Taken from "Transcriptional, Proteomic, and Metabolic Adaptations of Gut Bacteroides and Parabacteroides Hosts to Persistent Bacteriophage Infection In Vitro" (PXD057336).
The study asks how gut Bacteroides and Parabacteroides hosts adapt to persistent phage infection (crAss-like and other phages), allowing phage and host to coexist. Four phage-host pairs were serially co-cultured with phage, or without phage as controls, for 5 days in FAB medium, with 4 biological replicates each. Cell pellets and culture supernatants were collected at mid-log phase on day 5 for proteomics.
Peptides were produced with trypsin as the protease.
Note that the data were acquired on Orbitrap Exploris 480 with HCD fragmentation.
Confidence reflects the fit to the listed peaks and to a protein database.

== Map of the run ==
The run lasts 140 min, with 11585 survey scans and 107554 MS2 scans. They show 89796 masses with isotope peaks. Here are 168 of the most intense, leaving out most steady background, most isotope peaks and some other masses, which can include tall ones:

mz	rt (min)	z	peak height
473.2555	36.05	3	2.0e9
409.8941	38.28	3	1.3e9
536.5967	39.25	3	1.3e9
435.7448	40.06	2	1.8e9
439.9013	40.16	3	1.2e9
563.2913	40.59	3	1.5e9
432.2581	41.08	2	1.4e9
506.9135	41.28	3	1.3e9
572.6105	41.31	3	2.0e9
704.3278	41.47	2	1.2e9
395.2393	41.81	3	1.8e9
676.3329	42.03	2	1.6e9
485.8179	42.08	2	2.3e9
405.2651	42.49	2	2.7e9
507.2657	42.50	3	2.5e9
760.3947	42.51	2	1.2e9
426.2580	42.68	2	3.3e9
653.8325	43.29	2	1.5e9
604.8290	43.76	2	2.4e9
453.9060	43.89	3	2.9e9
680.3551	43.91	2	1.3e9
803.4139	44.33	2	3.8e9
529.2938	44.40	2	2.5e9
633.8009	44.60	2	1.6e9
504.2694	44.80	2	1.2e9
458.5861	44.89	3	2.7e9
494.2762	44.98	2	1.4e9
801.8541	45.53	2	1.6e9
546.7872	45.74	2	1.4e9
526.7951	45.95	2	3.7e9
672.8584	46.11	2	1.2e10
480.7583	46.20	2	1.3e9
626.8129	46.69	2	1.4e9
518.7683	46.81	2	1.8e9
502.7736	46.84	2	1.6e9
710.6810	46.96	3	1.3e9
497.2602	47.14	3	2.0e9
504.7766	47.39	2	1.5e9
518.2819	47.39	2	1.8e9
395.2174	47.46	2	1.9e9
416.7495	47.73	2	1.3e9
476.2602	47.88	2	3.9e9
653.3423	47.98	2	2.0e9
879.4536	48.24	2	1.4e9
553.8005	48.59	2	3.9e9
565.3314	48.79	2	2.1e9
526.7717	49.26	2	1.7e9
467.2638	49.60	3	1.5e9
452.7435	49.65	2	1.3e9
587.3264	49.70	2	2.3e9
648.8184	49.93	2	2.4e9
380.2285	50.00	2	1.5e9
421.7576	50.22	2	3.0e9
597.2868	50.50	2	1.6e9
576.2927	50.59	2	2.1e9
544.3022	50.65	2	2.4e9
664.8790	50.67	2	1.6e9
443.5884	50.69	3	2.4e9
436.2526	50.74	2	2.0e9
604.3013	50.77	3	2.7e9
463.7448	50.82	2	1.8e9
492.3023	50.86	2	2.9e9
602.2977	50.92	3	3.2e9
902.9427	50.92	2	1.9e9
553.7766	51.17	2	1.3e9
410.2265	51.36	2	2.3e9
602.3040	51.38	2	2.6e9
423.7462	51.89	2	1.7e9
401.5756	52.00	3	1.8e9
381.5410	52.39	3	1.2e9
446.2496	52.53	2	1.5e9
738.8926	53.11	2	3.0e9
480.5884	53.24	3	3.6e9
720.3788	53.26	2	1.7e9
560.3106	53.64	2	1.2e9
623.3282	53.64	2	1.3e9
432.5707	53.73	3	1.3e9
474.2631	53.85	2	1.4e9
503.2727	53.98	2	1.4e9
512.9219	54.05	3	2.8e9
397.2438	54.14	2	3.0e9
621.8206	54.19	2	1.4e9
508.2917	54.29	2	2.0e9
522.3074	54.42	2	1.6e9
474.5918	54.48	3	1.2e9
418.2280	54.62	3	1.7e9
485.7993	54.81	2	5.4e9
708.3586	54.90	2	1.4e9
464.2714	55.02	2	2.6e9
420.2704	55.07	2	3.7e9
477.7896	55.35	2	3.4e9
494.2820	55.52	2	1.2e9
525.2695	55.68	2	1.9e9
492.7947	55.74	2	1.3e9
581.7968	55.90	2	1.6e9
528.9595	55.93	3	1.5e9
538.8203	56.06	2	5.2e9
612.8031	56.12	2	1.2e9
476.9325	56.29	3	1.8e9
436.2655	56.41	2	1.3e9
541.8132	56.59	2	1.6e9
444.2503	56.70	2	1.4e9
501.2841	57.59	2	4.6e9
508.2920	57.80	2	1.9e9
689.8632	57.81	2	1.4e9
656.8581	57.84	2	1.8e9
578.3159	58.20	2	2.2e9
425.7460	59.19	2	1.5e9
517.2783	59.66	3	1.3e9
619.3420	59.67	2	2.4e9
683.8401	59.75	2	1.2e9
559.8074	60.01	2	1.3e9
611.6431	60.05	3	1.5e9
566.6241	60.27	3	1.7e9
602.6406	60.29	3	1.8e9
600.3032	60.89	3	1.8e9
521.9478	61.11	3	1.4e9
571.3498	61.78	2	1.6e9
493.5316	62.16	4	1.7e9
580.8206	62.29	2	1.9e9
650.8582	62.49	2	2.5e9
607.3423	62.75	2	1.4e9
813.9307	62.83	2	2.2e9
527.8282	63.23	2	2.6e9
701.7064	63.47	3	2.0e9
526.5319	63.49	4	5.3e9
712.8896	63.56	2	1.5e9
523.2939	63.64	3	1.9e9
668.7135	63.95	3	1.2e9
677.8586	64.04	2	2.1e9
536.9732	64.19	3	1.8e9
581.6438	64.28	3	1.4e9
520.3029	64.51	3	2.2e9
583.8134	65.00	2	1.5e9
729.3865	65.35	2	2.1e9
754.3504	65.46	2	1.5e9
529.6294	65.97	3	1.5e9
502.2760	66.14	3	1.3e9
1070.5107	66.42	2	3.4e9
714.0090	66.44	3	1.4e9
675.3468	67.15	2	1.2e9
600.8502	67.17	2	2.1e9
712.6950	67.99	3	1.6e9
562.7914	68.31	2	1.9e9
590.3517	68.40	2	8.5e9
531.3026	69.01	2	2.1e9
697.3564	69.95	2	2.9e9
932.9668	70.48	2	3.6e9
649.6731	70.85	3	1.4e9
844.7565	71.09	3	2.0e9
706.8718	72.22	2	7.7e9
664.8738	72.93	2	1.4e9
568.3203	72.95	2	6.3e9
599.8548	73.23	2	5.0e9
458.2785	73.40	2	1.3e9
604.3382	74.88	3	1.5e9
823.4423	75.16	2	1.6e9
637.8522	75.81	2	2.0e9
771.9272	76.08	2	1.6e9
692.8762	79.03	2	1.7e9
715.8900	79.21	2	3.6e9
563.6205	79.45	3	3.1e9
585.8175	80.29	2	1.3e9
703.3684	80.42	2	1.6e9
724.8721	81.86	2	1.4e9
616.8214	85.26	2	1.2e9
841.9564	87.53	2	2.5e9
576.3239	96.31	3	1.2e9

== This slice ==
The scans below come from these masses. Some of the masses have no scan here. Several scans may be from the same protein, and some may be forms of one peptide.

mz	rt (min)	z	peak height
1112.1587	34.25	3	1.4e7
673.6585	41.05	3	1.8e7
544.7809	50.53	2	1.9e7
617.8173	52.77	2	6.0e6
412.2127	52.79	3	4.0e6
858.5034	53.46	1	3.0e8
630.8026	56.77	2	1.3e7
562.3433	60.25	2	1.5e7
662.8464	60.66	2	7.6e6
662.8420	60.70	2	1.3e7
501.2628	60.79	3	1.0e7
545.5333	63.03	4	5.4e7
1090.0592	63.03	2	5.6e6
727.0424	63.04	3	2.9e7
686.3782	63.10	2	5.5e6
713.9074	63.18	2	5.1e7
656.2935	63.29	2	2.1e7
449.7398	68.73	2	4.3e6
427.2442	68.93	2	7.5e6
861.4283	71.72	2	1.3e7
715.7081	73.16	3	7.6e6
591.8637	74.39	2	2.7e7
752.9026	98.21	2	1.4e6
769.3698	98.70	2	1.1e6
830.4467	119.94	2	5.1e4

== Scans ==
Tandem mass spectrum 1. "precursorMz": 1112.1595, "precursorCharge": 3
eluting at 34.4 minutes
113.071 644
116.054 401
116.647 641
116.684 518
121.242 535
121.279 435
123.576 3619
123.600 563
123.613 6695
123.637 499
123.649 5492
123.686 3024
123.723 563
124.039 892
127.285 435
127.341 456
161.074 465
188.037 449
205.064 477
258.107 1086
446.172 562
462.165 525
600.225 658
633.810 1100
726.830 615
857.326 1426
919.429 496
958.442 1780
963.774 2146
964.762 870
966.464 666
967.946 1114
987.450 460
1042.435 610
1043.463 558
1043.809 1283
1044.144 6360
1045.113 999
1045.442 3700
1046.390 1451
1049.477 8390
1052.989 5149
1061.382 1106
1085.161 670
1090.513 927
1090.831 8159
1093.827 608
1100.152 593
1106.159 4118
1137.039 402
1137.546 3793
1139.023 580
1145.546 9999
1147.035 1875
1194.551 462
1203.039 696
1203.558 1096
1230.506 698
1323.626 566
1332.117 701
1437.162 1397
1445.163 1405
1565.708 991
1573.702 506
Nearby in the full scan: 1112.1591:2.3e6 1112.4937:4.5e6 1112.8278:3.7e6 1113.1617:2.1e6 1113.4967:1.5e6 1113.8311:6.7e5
Peaks accounted for: none
Peptide call: unassigned

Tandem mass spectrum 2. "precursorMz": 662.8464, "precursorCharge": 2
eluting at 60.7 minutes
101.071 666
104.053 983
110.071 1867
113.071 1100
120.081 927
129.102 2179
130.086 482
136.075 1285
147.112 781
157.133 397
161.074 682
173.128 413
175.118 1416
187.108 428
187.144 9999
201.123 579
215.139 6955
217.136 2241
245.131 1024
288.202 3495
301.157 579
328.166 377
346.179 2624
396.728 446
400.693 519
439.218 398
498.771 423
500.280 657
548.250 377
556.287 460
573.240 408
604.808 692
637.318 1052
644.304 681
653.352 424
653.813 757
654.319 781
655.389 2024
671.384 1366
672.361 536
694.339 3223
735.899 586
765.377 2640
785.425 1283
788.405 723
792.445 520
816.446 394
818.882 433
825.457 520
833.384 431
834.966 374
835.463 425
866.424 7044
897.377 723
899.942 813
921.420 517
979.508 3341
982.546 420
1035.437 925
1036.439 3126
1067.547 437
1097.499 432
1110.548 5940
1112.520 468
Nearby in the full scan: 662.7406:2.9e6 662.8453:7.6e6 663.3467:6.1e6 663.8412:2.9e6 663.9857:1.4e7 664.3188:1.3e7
Peaks accounted for: 147.112 [y1+], 439.218 [y3+], 637.318 [y5+], 694.339 [y6+], 765.377 [y7+], 866.424 [y8+], 979.508 [y9+], 1110.548 [y10+], 215.139 [b2+], 346.179 [b3+], 785.425 [b8+], 129.102 [y1-H2O+], 130.086 [y1-NH3+], 328.166 [b3-H2O+], 187.144 [a2+], 217.136 [internal-IM-CO], 245.131 [internal-IM], 104.053 [immonium M], 136.075 [immonium Y]
Peptide call: TIMITAGPTYEK - 0.99

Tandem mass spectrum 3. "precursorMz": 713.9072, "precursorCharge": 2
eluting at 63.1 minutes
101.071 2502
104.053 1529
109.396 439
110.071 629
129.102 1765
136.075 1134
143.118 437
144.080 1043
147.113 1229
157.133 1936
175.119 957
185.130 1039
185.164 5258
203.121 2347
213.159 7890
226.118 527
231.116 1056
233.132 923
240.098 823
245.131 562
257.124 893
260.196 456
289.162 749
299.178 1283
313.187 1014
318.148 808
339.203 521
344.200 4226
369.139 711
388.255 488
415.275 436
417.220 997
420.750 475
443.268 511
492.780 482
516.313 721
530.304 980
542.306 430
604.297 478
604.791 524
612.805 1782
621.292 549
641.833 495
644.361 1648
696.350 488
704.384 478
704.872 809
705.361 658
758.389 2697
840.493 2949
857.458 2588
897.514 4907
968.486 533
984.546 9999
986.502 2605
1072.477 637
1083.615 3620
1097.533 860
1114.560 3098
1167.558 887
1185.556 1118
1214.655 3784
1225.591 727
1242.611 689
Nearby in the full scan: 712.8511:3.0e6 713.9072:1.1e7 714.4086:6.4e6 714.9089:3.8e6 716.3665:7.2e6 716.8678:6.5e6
Peaks accounted for: 147.113 [y1+], 260.196 [y2+], 388.255 [y3+], 516.313 [y4+], 840.493 [y7+], 420.750 [y7++], 897.514 [y8+], 984.546 [y9+], 492.780 [y9++], 1083.615 [y10+], 542.306 [y10++], 1214.655 [y11+], 213.159 [b2+], 344.200 [b3+], 443.268 [b4+], 530.304 [b5+], 129.102 [y1-H2O+], 185.164 [a2+], 415.275 [a4+], 203.121 [internal-MV-CO], 231.116 [internal-MV], 245.131 [internal-IM], 257.124 [internal-QQ], 318.148 [internal-MVS], 101.071 [immonium Q], 104.053 [immonium M]
Peptide call: VIMVSGPVQQQLK - 0.99

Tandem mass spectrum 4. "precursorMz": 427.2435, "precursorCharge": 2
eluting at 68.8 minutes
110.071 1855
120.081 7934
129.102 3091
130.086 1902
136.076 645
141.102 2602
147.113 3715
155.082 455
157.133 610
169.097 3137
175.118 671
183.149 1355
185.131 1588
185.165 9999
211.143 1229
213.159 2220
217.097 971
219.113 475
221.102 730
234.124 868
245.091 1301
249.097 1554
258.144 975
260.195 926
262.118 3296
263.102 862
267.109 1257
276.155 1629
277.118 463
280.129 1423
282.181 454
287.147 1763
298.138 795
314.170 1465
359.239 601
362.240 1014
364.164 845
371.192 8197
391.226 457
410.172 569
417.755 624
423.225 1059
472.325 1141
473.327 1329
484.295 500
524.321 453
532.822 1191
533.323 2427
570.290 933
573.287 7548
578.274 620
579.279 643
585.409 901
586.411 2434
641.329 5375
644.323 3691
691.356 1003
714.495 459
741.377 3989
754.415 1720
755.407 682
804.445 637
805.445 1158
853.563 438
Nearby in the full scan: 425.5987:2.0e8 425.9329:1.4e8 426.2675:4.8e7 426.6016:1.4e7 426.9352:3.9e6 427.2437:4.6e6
Peaks accounted for: 147.113 [y1+], 276.155 [y2+], 423.225 [y3+], 570.290 [y4+], 641.329 [y5+], 754.415 [y6+], 213.159 [b2+], 129.102 [y1-H2O+], 130.086 [y1-NH3+], 258.144 [y2-H2O+], 185.165 [a2+], 120.081 [immonium F]
Peptide call: VLAFFEK - 0.99

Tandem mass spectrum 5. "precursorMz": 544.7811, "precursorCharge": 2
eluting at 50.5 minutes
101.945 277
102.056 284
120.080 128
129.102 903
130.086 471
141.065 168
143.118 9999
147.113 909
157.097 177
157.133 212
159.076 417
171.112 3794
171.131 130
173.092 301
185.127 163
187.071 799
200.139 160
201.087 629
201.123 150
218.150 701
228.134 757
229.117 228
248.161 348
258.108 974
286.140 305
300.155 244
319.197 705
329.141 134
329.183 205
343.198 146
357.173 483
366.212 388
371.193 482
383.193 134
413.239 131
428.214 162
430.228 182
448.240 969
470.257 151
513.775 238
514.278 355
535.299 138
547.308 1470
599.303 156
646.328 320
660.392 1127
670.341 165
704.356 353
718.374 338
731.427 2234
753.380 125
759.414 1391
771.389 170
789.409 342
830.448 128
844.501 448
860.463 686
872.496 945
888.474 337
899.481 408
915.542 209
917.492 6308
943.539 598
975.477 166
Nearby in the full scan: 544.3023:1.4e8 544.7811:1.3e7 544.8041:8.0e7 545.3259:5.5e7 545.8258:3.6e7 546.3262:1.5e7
Peaks accounted for: 718.374 [y6+], 789.409 [y7+], 888.474 [y8+], 201.087 [b2+], 300.155 [b3+], 371.193 [b4+], 173.092 [a2+], 343.198 [a4+], 102.056 [immonium E]
Peptide call: AEVATDIVDR - 0.90
Likely also present: AVGEAIVEATK [z=2] - 147.113 [y1+], 171.112 [b2+], 228.134 [b3+], 248.161 [y2+], 319.197 [y3+], 357.173 [b4+], 428.214 [b5+], 448.240 [y4+], 547.308 [y5+], 660.392 [y6+], 731.427 [y7+], 917.492 [y9+]

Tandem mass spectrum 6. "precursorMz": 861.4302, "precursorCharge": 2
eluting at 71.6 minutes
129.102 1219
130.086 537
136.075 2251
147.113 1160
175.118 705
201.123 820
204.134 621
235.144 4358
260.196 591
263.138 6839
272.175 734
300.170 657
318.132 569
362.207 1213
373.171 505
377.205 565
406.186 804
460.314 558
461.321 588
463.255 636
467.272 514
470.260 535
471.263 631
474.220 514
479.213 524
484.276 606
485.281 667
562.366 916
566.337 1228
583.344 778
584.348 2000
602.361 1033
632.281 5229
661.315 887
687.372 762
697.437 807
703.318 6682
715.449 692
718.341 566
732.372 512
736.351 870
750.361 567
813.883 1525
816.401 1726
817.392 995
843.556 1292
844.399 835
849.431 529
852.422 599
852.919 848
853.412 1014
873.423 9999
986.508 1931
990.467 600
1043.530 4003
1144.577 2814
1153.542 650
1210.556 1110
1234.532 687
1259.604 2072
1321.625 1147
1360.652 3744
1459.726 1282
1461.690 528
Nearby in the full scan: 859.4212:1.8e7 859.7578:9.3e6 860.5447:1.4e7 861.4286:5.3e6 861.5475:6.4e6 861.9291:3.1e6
Peaks accounted for: 175.118 [y1+], 406.186 [y3+], 632.281 [y5+], 703.318 [y6+], 816.401 [y7+], 873.423 [y8+], 986.508 [y9+], 1043.530 [y10+], 1144.577 [y11+], 1259.604 [y12+], 1360.652 [y13+], 1459.726 [y14+], 263.138 [b2+], 362.207 [b3+], 463.255 [b4+], 736.351 [b7+], 849.431 [b8+], 661.315 [b6-H2O+], 718.341 [b7-H2O+], 235.144 [a2+], 852.422 [p-H2O++], 852.919 [p-NH3++], 201.123 [internal-VT], 479.213 [internal-YVTD], 136.075 [immonium Y]
Peptide call: VYVTDTGIGIAPEAC[+57.0215]R - 0.99

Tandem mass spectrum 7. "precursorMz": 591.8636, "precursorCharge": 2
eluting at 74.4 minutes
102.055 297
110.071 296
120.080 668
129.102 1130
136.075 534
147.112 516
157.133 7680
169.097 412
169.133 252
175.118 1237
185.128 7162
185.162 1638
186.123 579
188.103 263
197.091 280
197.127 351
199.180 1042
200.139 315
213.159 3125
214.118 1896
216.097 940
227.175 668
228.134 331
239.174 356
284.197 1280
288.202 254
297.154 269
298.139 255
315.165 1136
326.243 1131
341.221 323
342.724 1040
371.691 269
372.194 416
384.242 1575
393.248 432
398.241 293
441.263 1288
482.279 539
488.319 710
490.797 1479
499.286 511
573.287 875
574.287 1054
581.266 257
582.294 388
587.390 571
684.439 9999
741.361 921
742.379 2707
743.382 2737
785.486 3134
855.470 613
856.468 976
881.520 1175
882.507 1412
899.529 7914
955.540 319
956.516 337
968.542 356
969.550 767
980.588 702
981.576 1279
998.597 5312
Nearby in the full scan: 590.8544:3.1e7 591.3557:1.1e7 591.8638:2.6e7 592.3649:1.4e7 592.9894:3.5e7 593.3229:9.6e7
Peaks accounted for: 175.118 [y1+], 288.202 [y2+], 488.319 [y4+], 587.390 [y5+], 684.439 [y6+], 342.724 [y6++], 785.486 [y7+], 393.248 [y7++], 899.529 [y8+], 998.597 [y9+], 185.128 [b2+], 284.197 [b3+], 398.241 [b4+], 499.286 [b5+], 384.242 [y7-H2O++], 881.520 [y8-H2O+], 882.507 [y8-NH3+], 441.263 [y8-H2O++], 980.588 [y9-H2O+], 981.576 [y9-NH3+], 490.797 [y9-H2O++], 157.133 [a2+], 169.133 [internal-PV-CO], 186.123 [internal-VN-CO], 188.103 [internal-NT-CO], 197.127 [internal-PV], 199.180 [internal-LI-CO], 213.159 [internal-IV], 214.118 [internal-VN], 216.097 [internal-NT], 227.175 [internal-LI], 297.154 [internal-VNT-H2O], 315.165 [internal-VNT]
Peptide call: AIVNTPVSLIR - 0.99

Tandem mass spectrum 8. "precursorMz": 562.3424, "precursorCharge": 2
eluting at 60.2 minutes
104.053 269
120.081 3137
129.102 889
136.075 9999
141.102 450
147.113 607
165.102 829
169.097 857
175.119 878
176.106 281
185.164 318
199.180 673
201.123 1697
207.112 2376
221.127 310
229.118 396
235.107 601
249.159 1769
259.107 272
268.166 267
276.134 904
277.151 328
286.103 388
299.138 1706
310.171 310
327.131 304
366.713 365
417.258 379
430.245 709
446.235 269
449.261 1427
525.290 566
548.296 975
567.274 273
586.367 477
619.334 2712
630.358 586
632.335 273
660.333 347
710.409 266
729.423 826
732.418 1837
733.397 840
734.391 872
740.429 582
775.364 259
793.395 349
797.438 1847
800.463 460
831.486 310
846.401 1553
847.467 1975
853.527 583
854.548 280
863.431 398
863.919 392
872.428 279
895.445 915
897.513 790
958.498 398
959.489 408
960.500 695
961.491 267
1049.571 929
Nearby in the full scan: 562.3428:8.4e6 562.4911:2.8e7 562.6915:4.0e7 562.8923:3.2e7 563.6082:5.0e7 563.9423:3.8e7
Peaks accounted for: 147.113 [y1+], 446.235 [y4+], 630.358 [y6+], 729.423 [y7+], 800.463 [y8+], 897.513 [y9+], 449.261 [y9++], 129.102 [y1-H2O+], 199.180 [a2+]
Peptide call: LIPAVAINQGK - 0.90
Likely also present: YLADTEPWK [z=2] - 430.245 [y3+], 660.333 [y5+], 775.364 [y6+], 846.401 [y7+]

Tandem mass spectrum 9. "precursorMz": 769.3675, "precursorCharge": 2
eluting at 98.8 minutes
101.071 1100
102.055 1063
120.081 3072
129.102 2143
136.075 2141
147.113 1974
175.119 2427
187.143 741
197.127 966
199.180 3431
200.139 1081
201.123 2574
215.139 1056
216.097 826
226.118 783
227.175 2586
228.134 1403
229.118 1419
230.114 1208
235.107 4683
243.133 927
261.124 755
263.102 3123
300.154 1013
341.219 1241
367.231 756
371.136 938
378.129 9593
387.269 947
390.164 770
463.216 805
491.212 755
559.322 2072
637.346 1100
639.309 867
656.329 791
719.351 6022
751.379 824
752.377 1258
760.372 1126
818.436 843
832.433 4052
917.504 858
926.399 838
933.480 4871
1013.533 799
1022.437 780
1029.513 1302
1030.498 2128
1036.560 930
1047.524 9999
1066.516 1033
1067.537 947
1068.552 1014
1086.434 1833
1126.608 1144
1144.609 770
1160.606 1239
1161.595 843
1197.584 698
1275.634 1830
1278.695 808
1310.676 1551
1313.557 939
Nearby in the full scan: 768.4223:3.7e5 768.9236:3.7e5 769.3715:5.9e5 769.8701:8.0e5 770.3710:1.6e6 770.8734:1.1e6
Peaks accounted for: 175.119 [y1+], 387.269 [y3+], 559.322 [y5+], 719.351 [y6+], 832.433 [y7+], 933.480 [y8+], 1047.524 [y9+], 1160.606 [y10+], 1275.634 [y11+], 263.102 [b2+], 378.129 [b3+], 491.212 [b4+], 1029.513 [y9-H2O+], 1030.498 [y9-NH3+], 235.107 [a2+], 463.216 [a4+], 187.143 [internal-TL-CO], 197.127 [internal-TL-H2O], 200.139 [internal-IN-CO], 201.123 [internal-DI-CO], 215.139 [internal-TL], 216.097 [internal-NT], 228.134 [internal-IN], 229.118 [internal-DI], 120.081 [immonium F]
Peptide call: DFDINTLC[+57.0215]GDLVR - 0.99

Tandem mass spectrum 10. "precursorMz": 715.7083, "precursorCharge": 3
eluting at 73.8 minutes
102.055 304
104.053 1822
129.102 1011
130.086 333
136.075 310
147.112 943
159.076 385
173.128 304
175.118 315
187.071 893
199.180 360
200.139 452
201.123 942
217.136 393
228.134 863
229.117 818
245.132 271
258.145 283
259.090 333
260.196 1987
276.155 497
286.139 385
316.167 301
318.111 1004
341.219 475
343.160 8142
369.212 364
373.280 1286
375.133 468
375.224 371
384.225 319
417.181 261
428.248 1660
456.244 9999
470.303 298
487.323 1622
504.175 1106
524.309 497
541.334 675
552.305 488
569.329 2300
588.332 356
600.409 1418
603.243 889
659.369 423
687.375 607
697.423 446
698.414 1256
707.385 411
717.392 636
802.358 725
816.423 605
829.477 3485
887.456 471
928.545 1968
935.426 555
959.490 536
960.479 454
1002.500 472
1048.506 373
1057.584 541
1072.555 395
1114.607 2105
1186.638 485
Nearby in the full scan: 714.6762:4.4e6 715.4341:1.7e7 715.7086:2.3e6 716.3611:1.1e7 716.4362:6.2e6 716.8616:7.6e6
Peaks accounted for: 147.112 [y1+], 260.196 [y2+], 373.280 [y3+], 341.219 [b3+], 428.248 [b4+], 129.102 [y1-H2O+], 130.086 [y1-NH3+], 199.180 [a2+], 102.055 [immonium E]
Peptide call: LLNSQPDEFSELNGIDLIK - 0.75; or LLNERGEFLNAAEGNEVLR isolated at M+1 - 0.10
More than one sequence is compatible with the scan.
Likely also present: DAMGEVIGANVVEK [z=2] - 187.071 [b2+], 276.155 [y2+], 318.111 [b3+], 375.133 [b4+], 375.224 [y3+], 504.175 [b5+], 588.332 [y5+], 603.243 [b6+], 659.369 [y6+], 829.477 [y8+], 928.545 [y9+], 1057.584 [y10+], 1114.607 [y11+]

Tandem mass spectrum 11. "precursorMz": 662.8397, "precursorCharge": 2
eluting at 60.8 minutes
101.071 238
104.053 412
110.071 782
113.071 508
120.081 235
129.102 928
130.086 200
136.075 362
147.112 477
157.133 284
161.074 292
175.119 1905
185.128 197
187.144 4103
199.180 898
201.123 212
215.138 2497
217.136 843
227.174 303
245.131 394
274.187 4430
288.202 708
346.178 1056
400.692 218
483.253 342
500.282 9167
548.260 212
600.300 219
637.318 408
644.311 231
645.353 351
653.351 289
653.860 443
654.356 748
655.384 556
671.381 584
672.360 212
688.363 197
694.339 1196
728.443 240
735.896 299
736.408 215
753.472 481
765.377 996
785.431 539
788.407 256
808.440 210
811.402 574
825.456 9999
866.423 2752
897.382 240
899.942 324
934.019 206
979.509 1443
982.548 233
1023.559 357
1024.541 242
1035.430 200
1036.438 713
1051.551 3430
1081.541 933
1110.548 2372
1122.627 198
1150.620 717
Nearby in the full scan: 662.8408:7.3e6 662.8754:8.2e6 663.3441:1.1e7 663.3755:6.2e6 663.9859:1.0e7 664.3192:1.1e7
The same precursor as scan 2 and at about the same time. Shared peaks include that scan's b3+, y1+, y5+, y6+, y7+, y8+, y9+ and y10+.
Peaks accounted for: 147.112 [y1+], 637.318 [y5+], 694.339 [y6+], 765.377 [y7+], 866.423 [y8+], 979.509 [y9+], 1110.548 [y10+], 215.138 [b2+], 346.178 [b3+], 688.363 [b7+], 129.102 [y1-H2O+], 130.086 [y1-NH3+], 187.144 [a2+], 104.053 [immonium M], 136.075 [immonium Y]
Peptide call: TIMITAGPTYEK - 0.90

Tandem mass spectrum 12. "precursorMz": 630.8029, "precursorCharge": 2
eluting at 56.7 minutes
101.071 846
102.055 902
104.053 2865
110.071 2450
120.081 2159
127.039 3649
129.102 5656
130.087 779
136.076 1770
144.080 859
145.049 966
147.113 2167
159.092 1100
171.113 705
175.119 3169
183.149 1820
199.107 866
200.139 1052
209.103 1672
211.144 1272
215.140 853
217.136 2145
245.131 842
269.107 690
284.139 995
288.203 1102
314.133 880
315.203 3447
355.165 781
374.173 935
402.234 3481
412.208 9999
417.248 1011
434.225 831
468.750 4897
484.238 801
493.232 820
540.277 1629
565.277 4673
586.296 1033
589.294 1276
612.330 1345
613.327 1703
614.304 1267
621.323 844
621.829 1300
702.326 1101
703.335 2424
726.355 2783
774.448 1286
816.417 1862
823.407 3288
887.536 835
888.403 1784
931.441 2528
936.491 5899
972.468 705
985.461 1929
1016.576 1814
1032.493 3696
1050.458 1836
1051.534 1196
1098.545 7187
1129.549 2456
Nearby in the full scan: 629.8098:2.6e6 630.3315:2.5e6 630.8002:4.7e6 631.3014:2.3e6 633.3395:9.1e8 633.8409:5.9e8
Peaks accounted for: 175.119 [y1+], 417.248 [y3+], 589.294 [y5+], 703.335 [y6+], 816.417 [y7+], 931.441 [y8+], 1032.493 [y9+], 1129.549 [y10+], 565.277 [y10++], 102.055 [immonium E], 104.053 [immonium M]
Peptide call: MPTDLNGDLER - 0.90

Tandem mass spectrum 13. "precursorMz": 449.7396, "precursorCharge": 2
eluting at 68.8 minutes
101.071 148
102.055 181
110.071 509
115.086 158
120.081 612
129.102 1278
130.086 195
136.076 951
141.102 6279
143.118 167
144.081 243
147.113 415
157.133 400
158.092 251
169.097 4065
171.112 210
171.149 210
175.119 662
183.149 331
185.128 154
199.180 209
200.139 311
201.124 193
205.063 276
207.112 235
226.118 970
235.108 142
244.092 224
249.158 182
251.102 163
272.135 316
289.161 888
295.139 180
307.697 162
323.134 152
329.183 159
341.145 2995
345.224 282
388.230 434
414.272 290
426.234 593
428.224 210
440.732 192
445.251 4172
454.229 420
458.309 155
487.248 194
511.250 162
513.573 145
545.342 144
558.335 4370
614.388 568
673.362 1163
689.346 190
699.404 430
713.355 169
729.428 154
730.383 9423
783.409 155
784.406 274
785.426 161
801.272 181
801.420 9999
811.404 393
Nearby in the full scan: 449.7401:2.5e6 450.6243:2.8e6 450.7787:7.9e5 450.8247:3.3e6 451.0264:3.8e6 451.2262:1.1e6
Peaks accounted for: 175.119 [y1+], 289.161 [y2+], 388.230 [y3+], 511.250 [b4+], 158.092 [y1-NH3+], 272.135 [y2-NH3+], 440.732 [p-H2O++], 110.071 [immonium H]
Peptide call: KHNMVNR - 0.30

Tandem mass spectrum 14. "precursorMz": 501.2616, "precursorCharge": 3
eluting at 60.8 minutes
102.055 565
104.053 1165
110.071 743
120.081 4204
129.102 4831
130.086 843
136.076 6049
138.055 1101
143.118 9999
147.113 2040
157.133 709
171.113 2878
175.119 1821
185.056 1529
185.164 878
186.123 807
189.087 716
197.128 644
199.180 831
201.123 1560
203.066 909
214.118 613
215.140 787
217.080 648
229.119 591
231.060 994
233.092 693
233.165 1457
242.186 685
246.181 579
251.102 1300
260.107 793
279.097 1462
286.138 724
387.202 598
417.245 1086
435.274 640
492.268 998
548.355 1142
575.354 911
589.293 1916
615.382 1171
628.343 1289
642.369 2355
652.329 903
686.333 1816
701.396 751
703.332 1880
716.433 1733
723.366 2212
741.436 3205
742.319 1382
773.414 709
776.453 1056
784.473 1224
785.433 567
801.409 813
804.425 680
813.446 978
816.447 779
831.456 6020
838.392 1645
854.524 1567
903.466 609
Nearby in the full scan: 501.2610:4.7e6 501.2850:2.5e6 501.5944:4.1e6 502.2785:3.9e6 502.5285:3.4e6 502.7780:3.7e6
Against scan 12, the neutral mass is about 241.17 Da heavier. Recurring here: that scan's y1+, y3+, y5+ and y6+.
Peaks accounted for: 175.119 [y1+], 417.245 [y3+], 589.293 [y5+], 703.332 [y6+], 242.186 [b2+], 686.333 [y12-NH3++], 102.055 [immonium E], 104.053 [immonium M]
Peptide call: LKMPTDLNGDLER - 0.90
Likely also present: GIDTLANAVK [z=2] - 147.113 [y1+], 171.113 [b2+], 246.181 [y2+], 286.138 [b3+], 615.382 [y6+], 716.433 [y7+], 831.456 [y8+]

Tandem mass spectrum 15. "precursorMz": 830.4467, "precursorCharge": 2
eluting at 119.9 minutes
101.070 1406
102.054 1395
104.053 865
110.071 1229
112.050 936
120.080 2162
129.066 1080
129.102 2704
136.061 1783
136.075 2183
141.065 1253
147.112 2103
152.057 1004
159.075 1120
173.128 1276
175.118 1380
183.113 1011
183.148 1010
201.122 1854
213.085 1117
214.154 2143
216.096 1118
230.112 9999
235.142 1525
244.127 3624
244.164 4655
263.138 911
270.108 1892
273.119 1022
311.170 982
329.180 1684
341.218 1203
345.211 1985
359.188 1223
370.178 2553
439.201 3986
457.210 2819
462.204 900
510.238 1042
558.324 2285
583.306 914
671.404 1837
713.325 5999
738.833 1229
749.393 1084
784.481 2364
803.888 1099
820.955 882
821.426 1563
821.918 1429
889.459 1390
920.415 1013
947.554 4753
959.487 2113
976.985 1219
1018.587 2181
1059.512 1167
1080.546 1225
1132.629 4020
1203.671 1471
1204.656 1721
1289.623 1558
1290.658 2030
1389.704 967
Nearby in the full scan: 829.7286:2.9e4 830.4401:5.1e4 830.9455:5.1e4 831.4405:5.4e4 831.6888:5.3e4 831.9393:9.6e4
Peaks accounted for: 147.112 [y1+], 244.164 [y2+], 345.211 [y3+], 558.324 [y5+], 671.404 [y6+], 784.481 [y7+], 947.554 [y8+], 1018.587 [y9+], 1132.629 [y10+], 1203.671 [y11+], 370.178 [b3+], 457.210 [b4+], 713.325 [b7+], 129.102 [y1-H2O+], 439.201 [b4-H2O+], 510.238 [b5-H2O+], 821.426 [p-H2O++], 821.918 [p-NH3++], 141.065 [internal-SA-H2O], 159.075 [internal-SA], 173.128 [internal-LS-CO], 183.113 [internal-LS-H2O], 201.122 [internal-LS], 273.119 [internal-SAN], 341.218 [internal-LLN], 136.075 [immonium Y]
Peptide call: C[+39.9949]LLSANAYLLNVTPK - 0.70

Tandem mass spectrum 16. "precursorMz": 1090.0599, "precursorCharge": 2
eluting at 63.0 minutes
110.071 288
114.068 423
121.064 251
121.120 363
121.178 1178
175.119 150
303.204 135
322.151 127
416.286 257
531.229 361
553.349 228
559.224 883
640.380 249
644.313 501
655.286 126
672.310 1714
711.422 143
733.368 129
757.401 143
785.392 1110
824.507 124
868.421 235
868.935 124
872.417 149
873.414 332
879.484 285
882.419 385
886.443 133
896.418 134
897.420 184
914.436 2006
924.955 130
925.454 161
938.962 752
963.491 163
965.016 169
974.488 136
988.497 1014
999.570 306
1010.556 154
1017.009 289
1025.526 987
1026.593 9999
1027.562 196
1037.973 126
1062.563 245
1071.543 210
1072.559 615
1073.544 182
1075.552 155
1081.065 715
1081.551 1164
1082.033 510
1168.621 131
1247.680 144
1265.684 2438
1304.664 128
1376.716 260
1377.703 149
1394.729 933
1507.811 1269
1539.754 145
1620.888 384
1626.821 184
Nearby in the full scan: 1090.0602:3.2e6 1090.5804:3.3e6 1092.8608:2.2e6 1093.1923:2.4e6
Peaks accounted for: 303.204 [y3+], 416.286 [y4+], 553.349 [y5+], 640.380 [y6+], 711.422 [y7+], 824.507 [y8+], 1010.556 [y10+], 1168.621 [y12+], 1265.684 [y13+], 1394.729 [y14+], 1507.811 [y15+], 1620.888 [y16+], 879.484 [y17++], 965.016 [y19++], 559.224 [b5+], 672.310 [b6+], 785.392 [b7+], 914.436 [b8+], 1539.754 [b15+], 882.419 [b17++], 938.962 [b18++], 988.497 [b19++], 1017.009 [b20++], 1247.680 [y13-H2O+], 1376.716 [y14-H2O+], 1377.703 [y14-NH3+], 655.286 [b6-NH3+], 896.418 [b8-H2O+], 897.420 [b8-NH3+], 873.414 [b17-H2O++], 531.229 [a5+], 644.313 [a6+], 757.401 [a7+], 886.443 [a8+], 1081.065 [p-H2O++], 1081.551 [p-NH3++], 110.071 [immonium H]
Peptide call: SYGNHIIEPGTGELASHLVGK - 0.99

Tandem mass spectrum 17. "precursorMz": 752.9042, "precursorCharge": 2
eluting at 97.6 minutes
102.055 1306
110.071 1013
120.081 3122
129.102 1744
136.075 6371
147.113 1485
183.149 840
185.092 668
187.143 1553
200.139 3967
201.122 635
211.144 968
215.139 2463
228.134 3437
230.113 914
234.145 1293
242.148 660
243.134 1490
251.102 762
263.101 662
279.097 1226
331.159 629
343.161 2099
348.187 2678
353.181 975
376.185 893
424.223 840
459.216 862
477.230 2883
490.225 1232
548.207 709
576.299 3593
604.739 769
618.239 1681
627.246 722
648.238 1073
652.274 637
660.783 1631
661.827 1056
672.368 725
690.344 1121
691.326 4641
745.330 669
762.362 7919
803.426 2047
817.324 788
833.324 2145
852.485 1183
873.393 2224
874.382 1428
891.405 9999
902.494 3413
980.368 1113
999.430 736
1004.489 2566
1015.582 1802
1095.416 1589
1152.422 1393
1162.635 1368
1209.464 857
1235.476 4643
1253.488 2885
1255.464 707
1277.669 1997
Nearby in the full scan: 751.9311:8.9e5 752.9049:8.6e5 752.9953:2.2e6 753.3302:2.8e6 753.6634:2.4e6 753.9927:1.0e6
Peaks accounted for: 147.113 [y1+], 376.185 [y3+], 576.299 [y5+], 690.344 [y6+], 803.426 [y7+], 902.494 [y8+], 1015.582 [y9+], 1162.635 [y10+], 1277.669 [y11+], 228.134 [b2+], 343.161 [b3+], 490.225 [b4+], 129.102 [y1-H2O+], 200.139 [a2+], 120.081 [immonium F]
Peptide call: NLDFIVLNSLNDK - 0.99
Likely also present: YDTMHGQFDGTIEADVENSK [z=3] - 234.145 [y2+], 279.097 [b2+], 348.187 [y3+], 477.230 [y4+], 691.326 [y6+], 762.362 [y7+], 833.324 [b7+], 891.405 [y8+], 1004.489 [y9+], 1095.416 [b9+], 1253.488 [b11+]

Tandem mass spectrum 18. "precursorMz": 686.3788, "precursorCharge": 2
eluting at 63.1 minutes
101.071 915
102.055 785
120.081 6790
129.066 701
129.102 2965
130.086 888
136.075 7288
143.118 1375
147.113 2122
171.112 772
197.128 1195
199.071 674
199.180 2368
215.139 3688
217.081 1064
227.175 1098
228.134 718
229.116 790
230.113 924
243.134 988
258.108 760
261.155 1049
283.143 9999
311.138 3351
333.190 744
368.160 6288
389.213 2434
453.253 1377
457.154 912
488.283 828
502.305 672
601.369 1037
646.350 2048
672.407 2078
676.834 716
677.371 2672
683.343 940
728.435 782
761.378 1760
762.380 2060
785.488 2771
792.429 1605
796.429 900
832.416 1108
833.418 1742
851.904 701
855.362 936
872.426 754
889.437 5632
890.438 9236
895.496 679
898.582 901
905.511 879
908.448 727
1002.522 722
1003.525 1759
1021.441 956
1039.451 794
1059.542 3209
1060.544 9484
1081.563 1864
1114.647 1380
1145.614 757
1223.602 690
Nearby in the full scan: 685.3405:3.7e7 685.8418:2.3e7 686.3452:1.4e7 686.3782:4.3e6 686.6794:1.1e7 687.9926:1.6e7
Peaks accounted for: 147.113 [y1+], 502.305 [y4+], 601.369 [y5+], 672.407 [y6+], 785.488 [y7+], 898.582 [y8+], 1114.647 [y10+], 258.108 [b2+], 129.102 [y1-H2O+], 130.086 [y1-NH3+], 457.154 [b4-NH3+], 101.071 [a1+], 230.113 [a2+], 677.371 [p-H2O++], 102.055 [immonium E]
Peptide call: QESEILAVQNIK - 0.90
Likely also present: FYGLGADGTVGANK [z=2] - 261.155 [y2+], 311.138 [b2+], 368.160 [b3+], 389.213 [y4+], 488.283 [y5+], 646.350 [y7+], 761.378 [y8+], 832.416 [y9+], 889.437 [y10+], 1002.522 [y11+], 1059.542 [y12+]

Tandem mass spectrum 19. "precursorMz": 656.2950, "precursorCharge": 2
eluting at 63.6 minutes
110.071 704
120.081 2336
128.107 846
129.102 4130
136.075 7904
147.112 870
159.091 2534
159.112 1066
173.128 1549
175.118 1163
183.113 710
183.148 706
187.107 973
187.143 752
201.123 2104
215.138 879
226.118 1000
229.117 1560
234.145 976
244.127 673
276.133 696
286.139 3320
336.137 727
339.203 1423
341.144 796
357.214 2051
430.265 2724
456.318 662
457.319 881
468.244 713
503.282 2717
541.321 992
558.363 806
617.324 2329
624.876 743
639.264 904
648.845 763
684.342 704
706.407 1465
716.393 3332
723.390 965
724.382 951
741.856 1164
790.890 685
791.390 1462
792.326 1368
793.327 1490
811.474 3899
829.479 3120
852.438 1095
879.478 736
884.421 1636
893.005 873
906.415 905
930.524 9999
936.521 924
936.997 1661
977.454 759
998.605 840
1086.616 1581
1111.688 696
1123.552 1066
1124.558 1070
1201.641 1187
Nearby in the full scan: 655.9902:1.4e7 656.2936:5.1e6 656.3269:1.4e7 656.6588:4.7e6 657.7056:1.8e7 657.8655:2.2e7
Peaks accounted for: 175.118 [y1+], 792.326 [y7+], 336.137 [b3+], 120.081 [immonium F]
Peptide call: MGFAIADEC[+57.0215]AAR - 0.90

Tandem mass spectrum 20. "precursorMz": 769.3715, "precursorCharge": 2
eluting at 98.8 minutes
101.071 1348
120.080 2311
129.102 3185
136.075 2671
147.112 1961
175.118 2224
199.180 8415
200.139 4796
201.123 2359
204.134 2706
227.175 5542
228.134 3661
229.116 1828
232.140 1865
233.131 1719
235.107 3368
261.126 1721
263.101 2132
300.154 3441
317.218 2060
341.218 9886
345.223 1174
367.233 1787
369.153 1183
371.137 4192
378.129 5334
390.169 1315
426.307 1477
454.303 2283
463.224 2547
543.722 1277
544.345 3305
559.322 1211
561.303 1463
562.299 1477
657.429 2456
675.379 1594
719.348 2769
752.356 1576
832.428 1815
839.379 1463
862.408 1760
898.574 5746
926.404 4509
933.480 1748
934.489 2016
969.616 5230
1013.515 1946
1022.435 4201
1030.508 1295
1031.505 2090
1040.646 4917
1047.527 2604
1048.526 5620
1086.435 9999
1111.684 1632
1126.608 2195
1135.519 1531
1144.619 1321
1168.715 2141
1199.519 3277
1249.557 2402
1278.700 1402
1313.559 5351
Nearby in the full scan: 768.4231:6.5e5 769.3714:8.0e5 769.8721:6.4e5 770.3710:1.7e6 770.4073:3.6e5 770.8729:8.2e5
Same precursor as scan 9 and at about the same time. The peaks in common include that scan's b2+, b3+, y1+, y5+, y6+, y7+, y8+ and y9+.
Peaks accounted for: 175.118 [y1+], 559.322 [y5+], 719.348 [y6+], 832.428 [y7+], 933.480 [y8+], 1047.527 [y9+], 263.101 [b2+], 378.129 [b3+], 1030.508 [y9-NH3+], 235.107 [a2+], 120.080 [immonium F], 934.489 [y8+ iso1]
Peptide call: DFDINTLC[+57.0215]GDLVR - 0.90
Likely also present: IINIC[+57.0215]SM[+15.9949]MSELGR [z=2] - 227.175 [b2+], 232.140 [y2+], 341.218 [b3+], 345.223 [y3+], 454.303 [b4+], 839.379 [y7+], 926.404 [y8+], 1086.435 [y9+], 1199.519 [y10+], 1313.559 [y11+]

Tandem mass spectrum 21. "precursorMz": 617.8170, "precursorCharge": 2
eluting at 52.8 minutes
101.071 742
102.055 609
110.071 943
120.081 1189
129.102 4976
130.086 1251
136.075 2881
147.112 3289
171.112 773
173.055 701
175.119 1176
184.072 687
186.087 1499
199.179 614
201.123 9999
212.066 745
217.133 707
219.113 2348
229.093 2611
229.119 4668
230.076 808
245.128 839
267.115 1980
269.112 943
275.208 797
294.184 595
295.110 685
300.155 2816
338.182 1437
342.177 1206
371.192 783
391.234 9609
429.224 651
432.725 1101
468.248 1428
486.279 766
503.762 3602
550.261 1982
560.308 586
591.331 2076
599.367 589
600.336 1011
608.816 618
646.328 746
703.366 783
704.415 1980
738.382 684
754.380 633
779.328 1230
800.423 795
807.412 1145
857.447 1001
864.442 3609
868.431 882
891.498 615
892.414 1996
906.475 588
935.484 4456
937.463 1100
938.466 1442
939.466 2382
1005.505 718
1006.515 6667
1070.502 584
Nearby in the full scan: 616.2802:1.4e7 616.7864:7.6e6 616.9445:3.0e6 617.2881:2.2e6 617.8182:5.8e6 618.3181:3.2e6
Peaks accounted for: 147.112 [y1+], 275.208 [y2+], 591.331 [y5+], 704.415 [y6+], 864.442 [y7+], 432.725 [y7++], 935.484 [y8+], 468.248 [y8++], 1006.515 [y9+], 503.762 [y9++], 560.308 [y10++], 229.119 [b2+], 300.155 [b3+], 371.192 [b4+], 129.102 [y1-H2O+], 130.086 [y1-NH3+], 1070.502 [b10-H2O+], 201.123 [a2+], 608.816 [p-H2O++], 171.112 [internal-LG], 186.087 [internal-GQ], 101.071 [immonium Q]
Peptide call: DIAAC[+57.0215]LGQMKK - 0.99

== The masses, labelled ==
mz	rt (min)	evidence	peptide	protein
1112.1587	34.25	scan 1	no label	-
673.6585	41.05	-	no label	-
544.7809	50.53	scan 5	AEVATDIVDR	coaBC
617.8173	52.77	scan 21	DIAAC[+57.0215]LGQMKK	coaBC
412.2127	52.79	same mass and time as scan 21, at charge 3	DIAAC[+57.0215]LGQMKK	coaBC
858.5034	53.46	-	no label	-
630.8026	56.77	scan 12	MPTDLNGDLER	6-bladed beta-propeller (A0A139KN90)
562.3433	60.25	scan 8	LIPAVAINQGK	6-bladed beta-propeller (A0A139KN90)
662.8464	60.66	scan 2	TIMITAGPTYEK	coaBC
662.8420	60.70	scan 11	TIMITAGPTYEK	coaBC
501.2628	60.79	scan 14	LKMPTDLNGDLER	6-bladed beta-propeller (A0A139KN90)
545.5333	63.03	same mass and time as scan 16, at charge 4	SYGNHIIEPGTGELASHLVGK	coaBC
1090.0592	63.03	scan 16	SYGNHIIEPGTGELASHLVGK	coaBC
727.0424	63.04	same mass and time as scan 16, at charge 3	SYGNHIIEPGTGELASHLVGK	coaBC
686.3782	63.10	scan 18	QESEILAVQNIK	histidine kinase (A0A6N2WJB3)
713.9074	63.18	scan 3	VIMVSGPVQQQLK	coaBC
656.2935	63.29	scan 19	MGFAIADEC[+57.0215]AAR	coaBC
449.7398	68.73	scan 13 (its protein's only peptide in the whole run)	KHNMVNR (only a guess)	Radical SAM protein (A0A6I2NJG3), if the peptide is right (rests on one peptide)
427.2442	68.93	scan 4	VLAFFEK	histidine kinase (A0A6N2WJB3)
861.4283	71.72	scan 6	VYVTDTGIGIAPEAC[+57.0215]R	histidine kinase (A0A6N2WJB3)
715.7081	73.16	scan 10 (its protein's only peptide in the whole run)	LLNSQPDEFSELNGIDLIK (uncertain)	Nucleoside hydrolase (A0AB38UAD1), if the peptide is right (rests on one peptide)
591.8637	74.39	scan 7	AIVNTPVSLIR	6-bladed beta-propeller (A0A139KN90)
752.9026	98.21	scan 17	NLDFIVLNSLNDK	coaBC
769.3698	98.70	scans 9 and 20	DFDINTLC[+57.0215]GDLVR	histidine kinase (A0A6N2WJB3)
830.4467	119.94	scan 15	C[+39.9949]LLSANAYLLNVTPK (uncertain)	6-bladed beta-propeller (A0A139KN90), if the peptide is right

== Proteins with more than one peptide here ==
- Scans 2, 3, 5, 11, 16, 17, 19 and 21: 7 peptides of Coenzyme A biosynthesis bifunctional protein CoaBC (coaBC, A0A6N2VYR2, Bacteroides intestinalis). These scans cover residues 145-165, 193-204, 219-230, 234-246, 310-320, 347-359 and 387-396 of its 404 residues.
- Scans 4, 6, 9, 18 and 20: 4 peptides of histidine kinase (luxQ_12, A0A6N2WJB3, Bacteroides intestinalis). These scans cover residues 242-253, 630-636, 784-796 and 860-875 of its 928 residues.
- Scans 7, 8, 12 and 14: 4 peptides of 6-bladed beta-propeller (HMPREF2531_05422, A0A139KN90, Bacteroides intestinalis). These scans cover residues 237-260 and 319-329 of its 365 residues. Scan 15 may belong here too.